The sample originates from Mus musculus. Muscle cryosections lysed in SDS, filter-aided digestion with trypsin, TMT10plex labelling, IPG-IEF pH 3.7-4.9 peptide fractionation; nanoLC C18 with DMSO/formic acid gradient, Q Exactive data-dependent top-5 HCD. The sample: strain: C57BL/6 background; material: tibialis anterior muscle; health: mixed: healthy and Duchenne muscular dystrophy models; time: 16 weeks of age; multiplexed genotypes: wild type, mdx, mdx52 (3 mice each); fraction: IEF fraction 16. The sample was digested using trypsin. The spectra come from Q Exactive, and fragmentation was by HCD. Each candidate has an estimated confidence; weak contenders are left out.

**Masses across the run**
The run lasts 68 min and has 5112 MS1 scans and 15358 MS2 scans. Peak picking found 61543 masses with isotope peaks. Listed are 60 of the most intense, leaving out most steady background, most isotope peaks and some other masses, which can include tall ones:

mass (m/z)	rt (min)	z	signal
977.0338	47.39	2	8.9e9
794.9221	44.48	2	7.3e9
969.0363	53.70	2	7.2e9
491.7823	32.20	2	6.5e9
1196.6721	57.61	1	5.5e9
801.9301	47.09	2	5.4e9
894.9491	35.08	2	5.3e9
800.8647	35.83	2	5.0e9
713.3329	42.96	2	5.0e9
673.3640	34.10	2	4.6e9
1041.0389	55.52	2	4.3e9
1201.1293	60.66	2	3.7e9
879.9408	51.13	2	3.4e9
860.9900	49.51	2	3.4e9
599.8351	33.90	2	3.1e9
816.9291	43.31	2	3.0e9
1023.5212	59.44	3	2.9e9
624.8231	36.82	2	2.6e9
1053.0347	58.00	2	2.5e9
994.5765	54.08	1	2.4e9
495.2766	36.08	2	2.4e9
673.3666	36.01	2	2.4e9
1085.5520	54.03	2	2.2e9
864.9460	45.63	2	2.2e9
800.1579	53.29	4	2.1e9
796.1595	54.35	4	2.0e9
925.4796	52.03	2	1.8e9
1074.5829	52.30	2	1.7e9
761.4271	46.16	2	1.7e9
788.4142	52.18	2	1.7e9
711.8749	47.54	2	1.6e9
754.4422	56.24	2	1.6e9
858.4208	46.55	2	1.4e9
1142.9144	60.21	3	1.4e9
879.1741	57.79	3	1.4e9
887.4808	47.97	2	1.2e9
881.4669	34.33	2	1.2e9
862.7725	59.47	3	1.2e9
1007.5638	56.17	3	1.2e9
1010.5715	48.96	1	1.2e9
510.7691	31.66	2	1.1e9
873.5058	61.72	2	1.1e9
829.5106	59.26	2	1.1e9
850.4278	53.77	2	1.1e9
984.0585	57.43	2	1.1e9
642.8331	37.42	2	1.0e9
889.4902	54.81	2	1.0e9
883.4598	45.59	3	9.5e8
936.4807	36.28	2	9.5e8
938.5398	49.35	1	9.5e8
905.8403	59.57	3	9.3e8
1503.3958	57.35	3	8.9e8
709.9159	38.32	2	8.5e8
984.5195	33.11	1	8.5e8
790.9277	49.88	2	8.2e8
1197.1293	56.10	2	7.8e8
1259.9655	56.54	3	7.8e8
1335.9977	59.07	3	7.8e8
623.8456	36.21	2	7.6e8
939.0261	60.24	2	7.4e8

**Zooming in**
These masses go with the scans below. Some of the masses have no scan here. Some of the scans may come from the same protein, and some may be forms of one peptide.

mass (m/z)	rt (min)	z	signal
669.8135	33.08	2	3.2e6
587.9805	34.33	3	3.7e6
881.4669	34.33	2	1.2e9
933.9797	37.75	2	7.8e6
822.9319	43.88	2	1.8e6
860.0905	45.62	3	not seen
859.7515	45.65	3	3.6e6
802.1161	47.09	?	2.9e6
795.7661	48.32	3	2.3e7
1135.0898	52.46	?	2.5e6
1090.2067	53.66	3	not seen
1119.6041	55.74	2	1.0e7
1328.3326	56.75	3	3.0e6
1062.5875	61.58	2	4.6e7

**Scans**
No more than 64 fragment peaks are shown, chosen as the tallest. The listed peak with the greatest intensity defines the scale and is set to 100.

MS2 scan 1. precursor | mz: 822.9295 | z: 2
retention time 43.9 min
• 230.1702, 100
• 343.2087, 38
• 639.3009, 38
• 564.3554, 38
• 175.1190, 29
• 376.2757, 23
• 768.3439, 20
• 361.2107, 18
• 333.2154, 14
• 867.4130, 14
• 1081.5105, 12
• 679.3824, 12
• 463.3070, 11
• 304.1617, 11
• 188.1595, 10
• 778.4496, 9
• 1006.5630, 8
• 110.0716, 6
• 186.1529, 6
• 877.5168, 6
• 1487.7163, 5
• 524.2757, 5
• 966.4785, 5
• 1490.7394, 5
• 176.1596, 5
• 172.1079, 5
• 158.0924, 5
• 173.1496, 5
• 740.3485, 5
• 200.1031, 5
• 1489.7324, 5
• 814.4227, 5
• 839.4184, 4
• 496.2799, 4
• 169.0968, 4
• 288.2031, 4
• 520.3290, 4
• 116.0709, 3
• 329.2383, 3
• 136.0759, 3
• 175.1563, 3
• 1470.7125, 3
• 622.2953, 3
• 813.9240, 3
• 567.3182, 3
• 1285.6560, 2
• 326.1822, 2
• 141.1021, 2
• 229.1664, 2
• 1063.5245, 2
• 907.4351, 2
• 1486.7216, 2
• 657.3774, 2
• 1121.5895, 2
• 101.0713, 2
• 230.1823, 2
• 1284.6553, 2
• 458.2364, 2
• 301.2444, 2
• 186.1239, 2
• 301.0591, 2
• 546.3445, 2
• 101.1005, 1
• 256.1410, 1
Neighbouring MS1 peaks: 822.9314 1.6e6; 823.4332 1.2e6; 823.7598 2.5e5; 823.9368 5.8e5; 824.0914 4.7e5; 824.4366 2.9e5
Candidate: [TMT6plex]-MYDEVVDTSK[TMT6plex]
Conf.: almost certain, 99%
From: Acetoacetyl-CoA synthetase (Aacs, Q9D2R0)
Fragment matches: immonium Y 136.0759 | tag ion 230.1702 | a1 333.2154 | b1 361.2107 | y1 376.2757 | y2 463.3070 | a2 496.2799 | b2 524.2757 | y3-H2O 546.3445 | y3 564.3554 | b3 639.3009 | y4 679.3824 | a4 740.3485 | b4 768.3439 | y5 778.4496 | parent-H2O++ 813.9240 | parent-NH3++ 814.4227 | a5 839.4184 | b5 867.4130 | y6 877.5168 | b6 966.4785 | y7 1006.5630 | b7 1081.5105 | y8 1121.5895 | y9 1284.6553 | y9 M+1 1285.6560

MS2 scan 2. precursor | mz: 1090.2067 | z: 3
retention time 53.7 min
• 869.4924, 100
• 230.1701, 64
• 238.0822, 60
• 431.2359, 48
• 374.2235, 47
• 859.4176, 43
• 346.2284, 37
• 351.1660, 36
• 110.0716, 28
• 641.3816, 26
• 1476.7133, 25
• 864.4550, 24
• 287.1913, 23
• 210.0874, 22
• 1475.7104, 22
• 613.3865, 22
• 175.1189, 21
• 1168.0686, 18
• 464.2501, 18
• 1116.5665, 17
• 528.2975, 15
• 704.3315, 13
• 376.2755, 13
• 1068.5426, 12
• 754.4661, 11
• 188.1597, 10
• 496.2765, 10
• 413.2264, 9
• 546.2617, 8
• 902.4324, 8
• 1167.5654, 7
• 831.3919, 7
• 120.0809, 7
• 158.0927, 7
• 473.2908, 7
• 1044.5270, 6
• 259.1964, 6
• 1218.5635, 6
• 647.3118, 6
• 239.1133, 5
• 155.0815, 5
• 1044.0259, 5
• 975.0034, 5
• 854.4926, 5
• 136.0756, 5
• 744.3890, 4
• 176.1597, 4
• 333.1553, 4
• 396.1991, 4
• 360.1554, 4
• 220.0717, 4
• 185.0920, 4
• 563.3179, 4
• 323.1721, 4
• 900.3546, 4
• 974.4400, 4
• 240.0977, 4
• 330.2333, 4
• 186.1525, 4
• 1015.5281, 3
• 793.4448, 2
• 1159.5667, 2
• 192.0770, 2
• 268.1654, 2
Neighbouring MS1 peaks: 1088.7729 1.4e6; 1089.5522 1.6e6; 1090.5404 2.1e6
Candidate: [TMT6plex]-GSPGLLDPC[Carbamidomethyl]EK[TMT6plex]DPFDTLATM[Oxidation]TDQQR at M+2
Conf.: highly likely, 95%
From: Zinc finger RNA-binding protein (Zfr, O88532)
Fragment matches: immonium F 120.0809 | int. PG 155.0815 | y1-NH3 158.0927 | y1 175.1189 | int. SP 185.0920 | tag ion 230.1701 | a1 259.1964 | int. PGL 268.1654 | b1 287.1913 | a2 346.2284 | int. DPF 360.1554 | b2 374.2235 | y3-H2O 413.2264 | y3 431.2359 | int. K[TMT6plex]D 473.2908 | int. PGLLD 496.2765 | b4 528.2975 | y4 546.2617 | a5 613.3865 | b5 641.3816 | y5 647.3118 | int. PC[Carbamidomethyl]EK[TMT6plex] 744.3890 | b6 754.4661 | y7-CH4SO 831.3919 | int. PC[Carbamidomethyl]EK[TMT6plex]D 859.4176 | b12++ 864.4550 | b7 869.4924 | y8-CH4SO 902.4324 | b15++ 1044.0259 | b15++ M+1 1044.5270 | y10-CH4SO 1116.5665 | y13-CH4SO 1475.7104 | y13-CH4SO M+1 1476.7133

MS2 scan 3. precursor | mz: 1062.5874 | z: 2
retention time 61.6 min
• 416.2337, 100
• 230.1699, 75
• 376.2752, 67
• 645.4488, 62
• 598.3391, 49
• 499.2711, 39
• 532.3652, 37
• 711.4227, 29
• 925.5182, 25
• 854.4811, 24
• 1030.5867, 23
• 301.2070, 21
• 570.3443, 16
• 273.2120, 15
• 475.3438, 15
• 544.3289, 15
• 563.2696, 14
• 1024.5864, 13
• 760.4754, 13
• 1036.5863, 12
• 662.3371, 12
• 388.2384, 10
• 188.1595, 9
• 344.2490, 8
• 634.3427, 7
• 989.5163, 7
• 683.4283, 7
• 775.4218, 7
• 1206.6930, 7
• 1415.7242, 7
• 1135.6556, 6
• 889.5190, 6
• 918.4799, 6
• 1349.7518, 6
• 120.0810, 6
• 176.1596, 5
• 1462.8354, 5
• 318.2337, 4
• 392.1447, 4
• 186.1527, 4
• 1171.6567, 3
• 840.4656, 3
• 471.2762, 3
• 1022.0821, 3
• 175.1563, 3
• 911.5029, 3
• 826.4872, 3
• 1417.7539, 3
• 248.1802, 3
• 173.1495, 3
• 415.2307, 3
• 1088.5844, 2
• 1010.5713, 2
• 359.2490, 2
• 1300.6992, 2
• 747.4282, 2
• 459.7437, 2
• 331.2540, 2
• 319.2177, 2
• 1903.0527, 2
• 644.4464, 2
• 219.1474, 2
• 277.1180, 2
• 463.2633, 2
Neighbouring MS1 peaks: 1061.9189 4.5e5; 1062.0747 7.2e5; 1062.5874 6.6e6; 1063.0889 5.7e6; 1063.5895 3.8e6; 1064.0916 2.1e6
Candidate: [TMT6plex]-ADM[Oxidation]VIE[Methyl]AVFEDLGVK[TMT6plex]
Conf.: highly likely, 90%
From: Trifunctional enzyme subunit alpha, mitochondrial (Hadha, Q8BMS1)
Fragment matches: immonium F 120.0810 | tag ion 230.1699 | a1 273.2120 | int. FE 277.1180 | b1 301.2070 | y1-NH3 359.2490 | y1 376.2752 | a2 388.2384 | int. FED 392.1447 | b2 416.2337 | y2 475.3438 | b3-CH4SO 499.2711 | y3 532.3652 | b3 563.2696 | b4-CH4SO 598.3391 | a4 634.3427 | y4 645.4488 | b4 662.3371 | b5-CH4SO 711.4227 | a5 747.4282 | y5 760.4754 | b5 775.4218 | b6-CH4SO 854.4811 | y6 889.5190 | b6 918.4799 | b7-CH4SO 925.5182 | b7 989.5163 | b8-CH4SO 1024.5864 | parent-CH4SO++ 1030.5867 | y7 1036.5863 | b8 1088.5844 | y8 1135.6556 | b9-CH4SO 1171.6567 | y9 1206.6930 | b10-CH4SO 1300.6992 | y10 1349.7518 | b11-CH4SO 1415.7242 | y11 1462.8354

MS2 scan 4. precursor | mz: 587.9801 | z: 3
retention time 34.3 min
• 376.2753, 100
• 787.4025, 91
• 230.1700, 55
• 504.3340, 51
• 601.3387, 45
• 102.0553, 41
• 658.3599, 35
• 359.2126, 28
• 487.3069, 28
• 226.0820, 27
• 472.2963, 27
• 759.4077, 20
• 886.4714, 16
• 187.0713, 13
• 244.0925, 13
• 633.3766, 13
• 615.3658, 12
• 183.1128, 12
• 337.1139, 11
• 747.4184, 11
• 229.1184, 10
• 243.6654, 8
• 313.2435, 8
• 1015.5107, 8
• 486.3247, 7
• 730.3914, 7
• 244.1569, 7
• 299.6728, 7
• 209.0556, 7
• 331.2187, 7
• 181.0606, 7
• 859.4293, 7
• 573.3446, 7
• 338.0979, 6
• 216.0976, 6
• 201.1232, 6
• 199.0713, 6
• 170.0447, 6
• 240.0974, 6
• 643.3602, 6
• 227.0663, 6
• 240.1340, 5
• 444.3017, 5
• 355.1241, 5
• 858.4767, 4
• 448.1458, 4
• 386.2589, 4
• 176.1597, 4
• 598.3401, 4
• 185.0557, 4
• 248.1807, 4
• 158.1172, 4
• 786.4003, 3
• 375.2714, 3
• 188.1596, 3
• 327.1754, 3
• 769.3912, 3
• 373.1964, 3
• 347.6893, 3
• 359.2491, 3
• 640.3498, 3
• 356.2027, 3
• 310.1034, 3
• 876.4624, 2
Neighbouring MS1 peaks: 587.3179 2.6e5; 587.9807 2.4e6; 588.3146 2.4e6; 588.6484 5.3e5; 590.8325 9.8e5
Candidate: [TMT6plex]-ELEGEVENEQK[TMT6plex]
Conf.: almost certain, 99%
From: Myosin-1 (Myh1, Q5SX40) (or a close relative)
Fragment matches: immonium E 102.0553 | int. EG 187.0713 | int. EV-CO 201.1232 | int. EN-CO 216.0976 | int. EN-H2O 226.0820 | int. EV 229.1184 | tag ion 230.1700 | int. EN 244.0925 | y2-NH3++ 244.1569 | a1 331.2187 | b1 359.2126 | y1-NH3 359.2491 | y1 376.2753 | a2 444.3017 | b2 472.2963 | y2-H2O 486.3247 | y2-NH3 487.3069 | y2 504.3340 | a3 573.3446 | b3 601.3387 | y3-H2O 615.3658 | y3 633.3766 | b4-H2O 640.3498 | b4 658.3599 | y4-NH3 730.3914 | y4 747.4184 | a5 759.4077 | b5-H2O 769.3912 | b5 787.4025 | a6 858.4767 | y5-NH3 859.4293 | y5 876.4624 | b6 886.4714 | b7 1015.5107

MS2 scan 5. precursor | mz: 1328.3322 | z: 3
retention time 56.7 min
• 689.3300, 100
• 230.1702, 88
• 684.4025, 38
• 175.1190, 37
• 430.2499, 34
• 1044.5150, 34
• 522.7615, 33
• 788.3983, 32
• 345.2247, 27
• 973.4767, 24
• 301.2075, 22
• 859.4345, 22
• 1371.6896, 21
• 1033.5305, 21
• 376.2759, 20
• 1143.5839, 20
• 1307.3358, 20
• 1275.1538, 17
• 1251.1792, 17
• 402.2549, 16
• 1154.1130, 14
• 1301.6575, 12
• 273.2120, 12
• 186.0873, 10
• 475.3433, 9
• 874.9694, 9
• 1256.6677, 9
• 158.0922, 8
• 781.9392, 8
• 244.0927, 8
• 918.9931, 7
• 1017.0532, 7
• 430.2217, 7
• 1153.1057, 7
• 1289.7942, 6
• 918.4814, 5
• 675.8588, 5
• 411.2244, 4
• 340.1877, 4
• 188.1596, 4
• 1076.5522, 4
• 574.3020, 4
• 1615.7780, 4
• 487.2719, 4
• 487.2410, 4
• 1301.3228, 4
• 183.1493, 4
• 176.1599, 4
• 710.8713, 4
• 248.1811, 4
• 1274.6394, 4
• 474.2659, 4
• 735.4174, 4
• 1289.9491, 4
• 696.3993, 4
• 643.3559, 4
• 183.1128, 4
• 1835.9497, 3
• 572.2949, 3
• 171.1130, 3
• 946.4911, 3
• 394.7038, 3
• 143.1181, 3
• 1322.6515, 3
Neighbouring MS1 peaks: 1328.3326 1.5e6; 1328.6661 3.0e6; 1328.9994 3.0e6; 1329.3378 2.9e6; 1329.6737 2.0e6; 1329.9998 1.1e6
Candidate: unidentified

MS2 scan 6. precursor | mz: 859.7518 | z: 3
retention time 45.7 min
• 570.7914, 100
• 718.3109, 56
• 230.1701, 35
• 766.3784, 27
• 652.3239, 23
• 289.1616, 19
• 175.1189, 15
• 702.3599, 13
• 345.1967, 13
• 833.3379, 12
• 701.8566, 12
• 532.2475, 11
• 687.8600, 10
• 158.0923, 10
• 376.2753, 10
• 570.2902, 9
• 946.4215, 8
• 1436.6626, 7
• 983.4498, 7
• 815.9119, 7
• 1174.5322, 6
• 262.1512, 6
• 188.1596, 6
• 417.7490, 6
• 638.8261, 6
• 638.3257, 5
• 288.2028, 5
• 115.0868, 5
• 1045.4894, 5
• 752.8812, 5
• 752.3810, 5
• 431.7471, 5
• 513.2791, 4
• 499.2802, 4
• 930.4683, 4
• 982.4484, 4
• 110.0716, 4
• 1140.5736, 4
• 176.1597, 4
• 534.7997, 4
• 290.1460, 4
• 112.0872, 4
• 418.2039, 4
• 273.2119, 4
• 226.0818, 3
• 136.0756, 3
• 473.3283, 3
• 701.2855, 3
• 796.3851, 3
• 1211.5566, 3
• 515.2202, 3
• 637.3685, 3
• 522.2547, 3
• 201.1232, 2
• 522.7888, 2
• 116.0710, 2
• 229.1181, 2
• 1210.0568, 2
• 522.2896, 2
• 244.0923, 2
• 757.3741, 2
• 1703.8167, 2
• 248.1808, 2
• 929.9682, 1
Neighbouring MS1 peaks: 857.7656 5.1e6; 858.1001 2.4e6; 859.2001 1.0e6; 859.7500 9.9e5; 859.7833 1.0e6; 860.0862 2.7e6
Candidate: [TMT6plex]-DC[Carbamidomethyl]K[TMT6plex]YDYVEVIDGENEGGR at M+1
Conf.: almost certain, 99%
From: Neuropilin-1 (Nrp1, P97333)
Fragment matches: immonium R-NH3 112.0872 | immonium Y 136.0756 | y1-NH3 158.0923 | y1 175.1189 | int. VE-CO 201.1232 | int. EN-H2O 226.0818 | int. VE 229.1181 | tag ion 230.1701 | int. EN 244.0923 | y3 289.1616 | b1 345.1967 | y4 418.2039 | b3++ 431.7471 | b4++ 513.2791 | y5-NH3 515.2202 | y5 532.2475 | b5++ 570.7914 | b6++ 652.3239 | y7-NH3 701.2855 | b7++ 701.8566 | b7++ M+1 702.3599 | y7 718.3109 | b8-H2O++ 757.3741 | b8++ 766.3784 | int. C[Carbamidomethyl]K[TMT6plex]YD 796.3851 | b9++ 815.9119 | y8 833.3379 | b11++ 929.9682 | b11++ M+1 930.4683 | y9 946.4215 | y10 1045.4894 | b5 1140.5736 | y11 1174.5322 | y13 1436.6626

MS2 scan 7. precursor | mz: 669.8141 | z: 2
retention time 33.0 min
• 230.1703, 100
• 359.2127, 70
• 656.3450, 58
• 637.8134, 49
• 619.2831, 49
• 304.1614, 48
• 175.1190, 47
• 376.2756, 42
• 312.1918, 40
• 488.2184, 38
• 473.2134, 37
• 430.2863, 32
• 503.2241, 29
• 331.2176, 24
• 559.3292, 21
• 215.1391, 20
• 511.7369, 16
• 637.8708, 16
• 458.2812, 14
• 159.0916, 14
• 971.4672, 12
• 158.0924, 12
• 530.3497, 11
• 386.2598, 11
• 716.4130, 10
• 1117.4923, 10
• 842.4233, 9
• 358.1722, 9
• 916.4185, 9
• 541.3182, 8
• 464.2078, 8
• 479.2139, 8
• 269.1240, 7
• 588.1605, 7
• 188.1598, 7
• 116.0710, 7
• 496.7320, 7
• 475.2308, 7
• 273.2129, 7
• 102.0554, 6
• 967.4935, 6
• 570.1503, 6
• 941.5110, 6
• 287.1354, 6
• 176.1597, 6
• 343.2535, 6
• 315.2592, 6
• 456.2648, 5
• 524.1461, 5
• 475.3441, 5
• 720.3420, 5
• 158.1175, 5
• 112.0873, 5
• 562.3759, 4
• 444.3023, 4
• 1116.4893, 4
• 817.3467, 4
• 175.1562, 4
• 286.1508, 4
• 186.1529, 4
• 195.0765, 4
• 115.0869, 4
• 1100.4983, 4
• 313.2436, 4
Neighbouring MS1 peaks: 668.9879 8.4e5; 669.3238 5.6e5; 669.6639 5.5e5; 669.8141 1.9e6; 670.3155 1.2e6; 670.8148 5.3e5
Candidate: [TMT6plex]-EVM[Oxidation]DWEER
Conf.: almost certain, 99%
From: Mitogen-activated protein kinase 9 (Mapk9, Q9WTU6)
Fragment matches: immonium E 102.0554 | immonium R-NH3 112.0873 | y1-NH3 158.0924 | immonium W 159.0916 | y1 175.1190 | tag ion 230.1703 | y2-H2O 286.1508 | y2-NH3 287.1354 | y2 304.1614 | a1 331.2176 | b1 359.2127 | a2 430.2863 | b2 458.2812 | b3-CH4SO 541.3182 | y4 619.2831 | parent-CH4SO++ 637.8134 | b4-CH4SO 656.3450 | b4 720.3420 | y6-CH4SO 817.3467 | b5-CH4SO 842.4233 | y7-CH4SO 916.4185 | b6-CH4SO 971.4672

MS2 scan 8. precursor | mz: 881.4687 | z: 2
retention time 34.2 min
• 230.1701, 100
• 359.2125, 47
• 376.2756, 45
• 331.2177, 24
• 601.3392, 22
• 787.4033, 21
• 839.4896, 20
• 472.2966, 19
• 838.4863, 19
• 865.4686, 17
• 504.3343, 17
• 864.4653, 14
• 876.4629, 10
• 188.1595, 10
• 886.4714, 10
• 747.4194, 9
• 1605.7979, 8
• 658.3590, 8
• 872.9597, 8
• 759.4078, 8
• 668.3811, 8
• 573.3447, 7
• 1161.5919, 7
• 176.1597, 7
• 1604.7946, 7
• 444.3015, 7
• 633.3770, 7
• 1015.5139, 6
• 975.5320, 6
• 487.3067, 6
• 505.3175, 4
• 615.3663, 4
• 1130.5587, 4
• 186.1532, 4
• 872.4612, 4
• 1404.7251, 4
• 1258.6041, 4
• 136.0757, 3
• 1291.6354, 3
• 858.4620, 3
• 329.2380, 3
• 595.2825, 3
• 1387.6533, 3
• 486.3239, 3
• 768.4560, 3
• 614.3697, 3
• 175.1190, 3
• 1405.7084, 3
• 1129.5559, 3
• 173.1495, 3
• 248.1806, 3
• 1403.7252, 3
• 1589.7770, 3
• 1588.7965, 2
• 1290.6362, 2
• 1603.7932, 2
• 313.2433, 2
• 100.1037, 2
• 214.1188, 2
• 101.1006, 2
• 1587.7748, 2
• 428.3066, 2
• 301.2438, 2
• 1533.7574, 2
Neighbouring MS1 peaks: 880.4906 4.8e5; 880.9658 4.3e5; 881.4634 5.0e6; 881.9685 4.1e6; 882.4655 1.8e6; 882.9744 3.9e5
The same neutral mass as scan 4, in a different charge state and at about the same time. Shared peaks include scan 4's b5, b6, b7, y1, y2, y3, y4 and y5.
Candidate: [TMT6plex]-ELEGEVENEQK[TMT6plex]
Conf.: almost certain, 99%
From: Myosin-1 (Myh1, Q5SX40) (or a close relative)
Fragment matches: tag ion 230.1701 | a1 331.2177 | b1 359.2125 | y1 376.2756 | a2 444.3015 | b2 472.2966 | y2-H2O 486.3239 | y2-NH3 487.3067 | y2 504.3343 | a3 573.3447 | b3 601.3392 | y3-H2O 615.3663 | y3 633.3770 | b4 658.3590 | y4 747.4194 | a5 759.4078 | b5 787.4033 | parent-H2O++ 872.4612 | parent-NH3++ 872.9597 | y5 876.4629 | b6 886.4714 | y6 975.5320 | b7 1015.5139 | b8 1129.5559 | b8 M+1 1130.5587 | y8 1161.5919 | b9 1258.6041 | y9 1290.6362 | y9 M+1 1291.6354 | y10 1403.7252 | y10 M+1 1404.7251

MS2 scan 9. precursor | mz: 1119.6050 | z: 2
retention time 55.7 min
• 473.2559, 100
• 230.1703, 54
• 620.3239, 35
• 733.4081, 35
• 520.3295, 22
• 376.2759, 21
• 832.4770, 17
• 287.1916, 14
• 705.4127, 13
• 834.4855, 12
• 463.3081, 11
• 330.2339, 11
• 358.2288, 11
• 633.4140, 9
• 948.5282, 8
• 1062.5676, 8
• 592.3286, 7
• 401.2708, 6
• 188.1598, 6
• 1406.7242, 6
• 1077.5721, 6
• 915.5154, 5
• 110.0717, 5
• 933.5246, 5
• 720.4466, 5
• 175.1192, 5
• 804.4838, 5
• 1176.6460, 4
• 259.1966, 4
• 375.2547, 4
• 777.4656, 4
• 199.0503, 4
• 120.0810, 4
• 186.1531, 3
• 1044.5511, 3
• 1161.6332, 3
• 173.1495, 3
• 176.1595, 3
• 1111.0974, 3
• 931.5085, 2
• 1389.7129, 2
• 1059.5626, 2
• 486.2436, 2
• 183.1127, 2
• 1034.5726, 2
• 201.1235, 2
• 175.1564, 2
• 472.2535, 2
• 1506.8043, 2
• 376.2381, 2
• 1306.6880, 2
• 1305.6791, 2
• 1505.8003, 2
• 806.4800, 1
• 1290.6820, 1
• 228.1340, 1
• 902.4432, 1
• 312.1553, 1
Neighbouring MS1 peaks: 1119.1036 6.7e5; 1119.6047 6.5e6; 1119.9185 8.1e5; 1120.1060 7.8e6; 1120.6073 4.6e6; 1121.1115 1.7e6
Candidate: [TMT6plex]-GADFLVTEVENGGSLGSK[TMT6plex]
Conf.: almost certain, 99%
From: Pyruvate kinase PKM (Pkm, P52480)
Fragment matches: immonium F 120.0810 | int. VT-H2O 183.1127 | int. VT 201.1235 | tag ion 230.1703 | a1 259.1966 | b1 287.1916 | a2 330.2339 | b2 358.2288 | y1 376.2759 | y2 463.3081 | b3 473.2559 | y3 520.3295 | a4 592.3286 | b4 620.3239 | y4 633.4140 | a5 705.4127 | y5 720.4466 | b5 733.4081 | y6 777.4656 | a6 804.4838 | b6 832.4770 | y7 834.4855 | b7-H2O 915.5154 | y8-NH3 931.5085 | b7 933.5246 | y8 948.5282 | a8 1034.5726 | b8-H2O 1044.5511 | y9-H2O 1059.5626 | b8 1062.5676 | y9 1077.5721 | parent-NH3++ 1111.0974 | b9 1161.6332 | y10 1176.6460 | b10 1290.6820 | y11 1305.6791 | y11 M+1 1306.6880 | y12-NH3 1389.7129 | y12 1406.7242 | y13 1505.8003 | y13 M+1 1506.8043

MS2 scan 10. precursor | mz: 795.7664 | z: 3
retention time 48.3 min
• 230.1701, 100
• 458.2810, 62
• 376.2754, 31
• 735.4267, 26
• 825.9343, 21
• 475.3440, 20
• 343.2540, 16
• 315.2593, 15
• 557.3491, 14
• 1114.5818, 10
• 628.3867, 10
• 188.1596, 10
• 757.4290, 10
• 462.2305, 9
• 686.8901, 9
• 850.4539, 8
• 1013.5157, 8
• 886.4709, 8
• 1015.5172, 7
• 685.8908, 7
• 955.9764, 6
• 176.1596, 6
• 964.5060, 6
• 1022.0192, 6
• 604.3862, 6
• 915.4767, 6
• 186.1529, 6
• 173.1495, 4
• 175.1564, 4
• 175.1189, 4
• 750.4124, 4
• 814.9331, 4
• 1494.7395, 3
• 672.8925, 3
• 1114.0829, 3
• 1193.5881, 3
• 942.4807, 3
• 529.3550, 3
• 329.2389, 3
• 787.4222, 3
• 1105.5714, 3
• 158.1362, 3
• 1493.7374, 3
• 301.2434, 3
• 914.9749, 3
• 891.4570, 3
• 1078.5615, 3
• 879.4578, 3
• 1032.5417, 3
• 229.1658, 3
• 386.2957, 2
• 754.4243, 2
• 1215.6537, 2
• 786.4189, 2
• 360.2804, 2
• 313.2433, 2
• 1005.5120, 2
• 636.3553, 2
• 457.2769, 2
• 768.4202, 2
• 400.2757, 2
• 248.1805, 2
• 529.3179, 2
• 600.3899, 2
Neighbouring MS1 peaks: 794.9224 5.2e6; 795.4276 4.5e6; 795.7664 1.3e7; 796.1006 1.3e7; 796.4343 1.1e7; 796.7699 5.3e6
Candidate: [TMT6plex]-IDVAEEEK[TMT6plex]YDMEVK[TMT6plex]
Conf.: almost certain, 99%
From: Troponin I, fast skeletal muscle (Tnni2, P13412)
Fragment matches: tag ion 230.1701 | a1 315.2593 | b1 343.2540 | y1 376.2754 | b2 458.2810 | y2 475.3440 | a3 529.3550 | b3 557.3491 | a4 600.3899 | y3 604.3862 | b4 628.3867 | int. K[TMT6plex]YD 636.3553 | y7++ 685.8908 | b8++ 686.8901 | y4 735.4267 | y8++ 750.4124 | b5 757.4290 | b9++ 768.4202 | y9++ 814.9331 | b10++ 825.9343 | y5 850.4539 | y10++ 879.4578 | b6 886.4709 | b11++ 891.4570 | y11++ 914.9749 | b12++ 955.9764 | y12++ 964.5060 | b13++ 1005.5120 | y6 1013.5157 | b7 1015.5172 | y13++ 1022.0192

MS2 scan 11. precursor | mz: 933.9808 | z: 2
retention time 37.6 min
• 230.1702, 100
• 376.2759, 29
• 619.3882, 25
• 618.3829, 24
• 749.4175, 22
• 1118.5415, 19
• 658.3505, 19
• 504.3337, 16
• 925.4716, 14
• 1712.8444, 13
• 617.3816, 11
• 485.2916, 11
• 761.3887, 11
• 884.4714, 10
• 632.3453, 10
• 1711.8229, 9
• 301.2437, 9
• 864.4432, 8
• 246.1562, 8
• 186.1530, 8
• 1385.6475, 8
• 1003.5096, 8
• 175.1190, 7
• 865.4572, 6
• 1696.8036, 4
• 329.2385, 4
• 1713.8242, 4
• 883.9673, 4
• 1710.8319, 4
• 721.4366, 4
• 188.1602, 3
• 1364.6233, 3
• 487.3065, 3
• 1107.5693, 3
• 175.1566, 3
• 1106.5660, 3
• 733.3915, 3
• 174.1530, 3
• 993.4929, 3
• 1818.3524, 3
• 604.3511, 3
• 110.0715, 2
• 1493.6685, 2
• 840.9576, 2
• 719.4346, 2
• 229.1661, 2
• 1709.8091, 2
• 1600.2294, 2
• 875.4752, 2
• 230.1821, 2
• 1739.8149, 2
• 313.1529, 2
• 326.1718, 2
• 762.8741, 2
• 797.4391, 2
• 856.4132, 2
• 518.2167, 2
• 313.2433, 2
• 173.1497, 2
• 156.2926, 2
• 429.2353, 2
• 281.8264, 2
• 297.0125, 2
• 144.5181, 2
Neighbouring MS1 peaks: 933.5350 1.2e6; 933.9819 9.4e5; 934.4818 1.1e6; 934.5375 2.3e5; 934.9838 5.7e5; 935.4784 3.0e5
Candidate: [TMT6plex]-SSK[Succinyl]ELEDMNQK[TMT6plex]
Conf.: highly likely, 90%
From: Troponin I, fast skeletal muscle (Tnni2, P13412)
Fragment matches: tag ion 230.1702 | y1 376.2759 | y2-NH3 487.3065 | y2 504.3337 | a3 604.3511 | y3 618.3829 | b3 632.3453 | a4 733.3915 | y4 749.4175 | b4 761.3887 | y5 864.4432 | parent-NH3++ 925.4716 | y6 993.4929 | b6 1003.5096 | y7 1106.5660 | y7 M+1 1107.5693 | b7 1118.5415

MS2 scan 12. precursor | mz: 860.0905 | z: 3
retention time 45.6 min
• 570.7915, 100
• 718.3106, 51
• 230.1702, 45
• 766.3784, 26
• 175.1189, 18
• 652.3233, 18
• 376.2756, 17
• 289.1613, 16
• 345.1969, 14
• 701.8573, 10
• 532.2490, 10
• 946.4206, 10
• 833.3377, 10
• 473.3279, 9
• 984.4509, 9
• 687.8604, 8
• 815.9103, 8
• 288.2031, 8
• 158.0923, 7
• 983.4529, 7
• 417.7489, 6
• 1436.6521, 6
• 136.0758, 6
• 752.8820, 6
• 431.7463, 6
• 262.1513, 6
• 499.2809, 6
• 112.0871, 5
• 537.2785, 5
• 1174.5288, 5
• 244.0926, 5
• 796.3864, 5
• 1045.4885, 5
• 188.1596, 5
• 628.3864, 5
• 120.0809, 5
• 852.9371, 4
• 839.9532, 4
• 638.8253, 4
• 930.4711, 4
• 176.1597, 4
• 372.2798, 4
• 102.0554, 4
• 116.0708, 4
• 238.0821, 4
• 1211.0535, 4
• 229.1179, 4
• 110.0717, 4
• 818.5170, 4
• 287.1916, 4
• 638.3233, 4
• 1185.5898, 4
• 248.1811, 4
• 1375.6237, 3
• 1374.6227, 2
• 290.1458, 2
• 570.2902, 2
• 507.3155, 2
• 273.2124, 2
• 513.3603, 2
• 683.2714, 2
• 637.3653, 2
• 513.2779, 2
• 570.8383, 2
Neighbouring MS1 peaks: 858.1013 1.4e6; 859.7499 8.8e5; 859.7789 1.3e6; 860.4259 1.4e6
Candidate: [TMT6plex]-DC[Carbamidomethyl]K[TMT6plex]YDYVEVIDGENEGGR at M+2
Conf.: highly likely, 90%
From: Neuropilin-1 (Nrp1, P97333)
Fragment matches: immonium E 102.0554 | immonium R-NH3 112.0871 | immonium Y 136.0758 | y1-NH3 158.0923 | y1 175.1189 | int. VE 229.1179 | tag ion 230.1702 | int. EN 244.0926 | y3 289.1613 | b1 345.1969 | b3++ 431.7463 | b4++ 513.2779 | y5 532.2490 | b5++ 570.7915 | b6++ 652.3233 | b7++ 701.8573 | y7 718.3106 | b8++ 766.3784 | int. C[Carbamidomethyl]K[TMT6plex]YD 796.3864 | b9++ 815.9103 | y8 833.3377 | y9 946.4206 | y10 1045.4885 | y11 1174.5288 | y13 1436.6521

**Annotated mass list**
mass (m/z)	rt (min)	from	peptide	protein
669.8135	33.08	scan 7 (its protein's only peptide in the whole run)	[TMT6plex]-EVM[Oxidation]DWEER	Mapk9 (rests on one peptide)
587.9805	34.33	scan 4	[TMT6plex]-ELEGEVENEQK[TMT6plex]	Myh1 (or a close relative)
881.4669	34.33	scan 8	[TMT6plex]-ELEGEVENEQK[TMT6plex]	Myh1 (or a close relative)
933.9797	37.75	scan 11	[TMT6plex]-SSK[Succinyl]ELEDMNQK[TMT6plex]	Tnni2
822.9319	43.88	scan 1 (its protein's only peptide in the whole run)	[TMT6plex]-MYDEVVDTSK[TMT6plex]	Aacs (rests on one peptide)
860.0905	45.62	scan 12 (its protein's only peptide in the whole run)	[TMT6plex]-DC[Carbamidomethyl]K[TMT6plex]YDYVEVIDGENEGGR at M+2	Nrp1 (rests on one peptide)
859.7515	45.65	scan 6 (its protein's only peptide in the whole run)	[TMT6plex]-DC[Carbamidomethyl]K[TMT6plex]YDYVEVIDGENEGGR at M+1	Nrp1 (rests on one peptide)
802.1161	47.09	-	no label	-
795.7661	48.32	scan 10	[TMT6plex]-IDVAEEEK[TMT6plex]YDMEVK[TMT6plex]	Tnni2
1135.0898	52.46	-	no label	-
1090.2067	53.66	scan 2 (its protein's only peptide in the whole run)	[TMT6plex]-GSPGLLDPC[Carbamidomethyl]EK[TMT6plex]DPFDTLATM[Oxidation]TDQQR at M+2	Zfr (rests on one peptide)
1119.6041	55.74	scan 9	[TMT6plex]-GADFLVTEVENGGSLGSK[TMT6plex]	Pkm
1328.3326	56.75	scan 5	no label	-
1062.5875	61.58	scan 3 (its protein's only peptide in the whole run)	[TMT6plex]-ADM[Oxidation]VIE[Methyl]AVFEDLGVK[TMT6plex]	Hadha (rests on one peptide)

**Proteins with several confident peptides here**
- Scans 10 and 11: 2 peptides of Troponin I, fast skeletal muscle (Tnni2, P13412). These scans cover residues 72-85 and 89-99 of its 182 residues.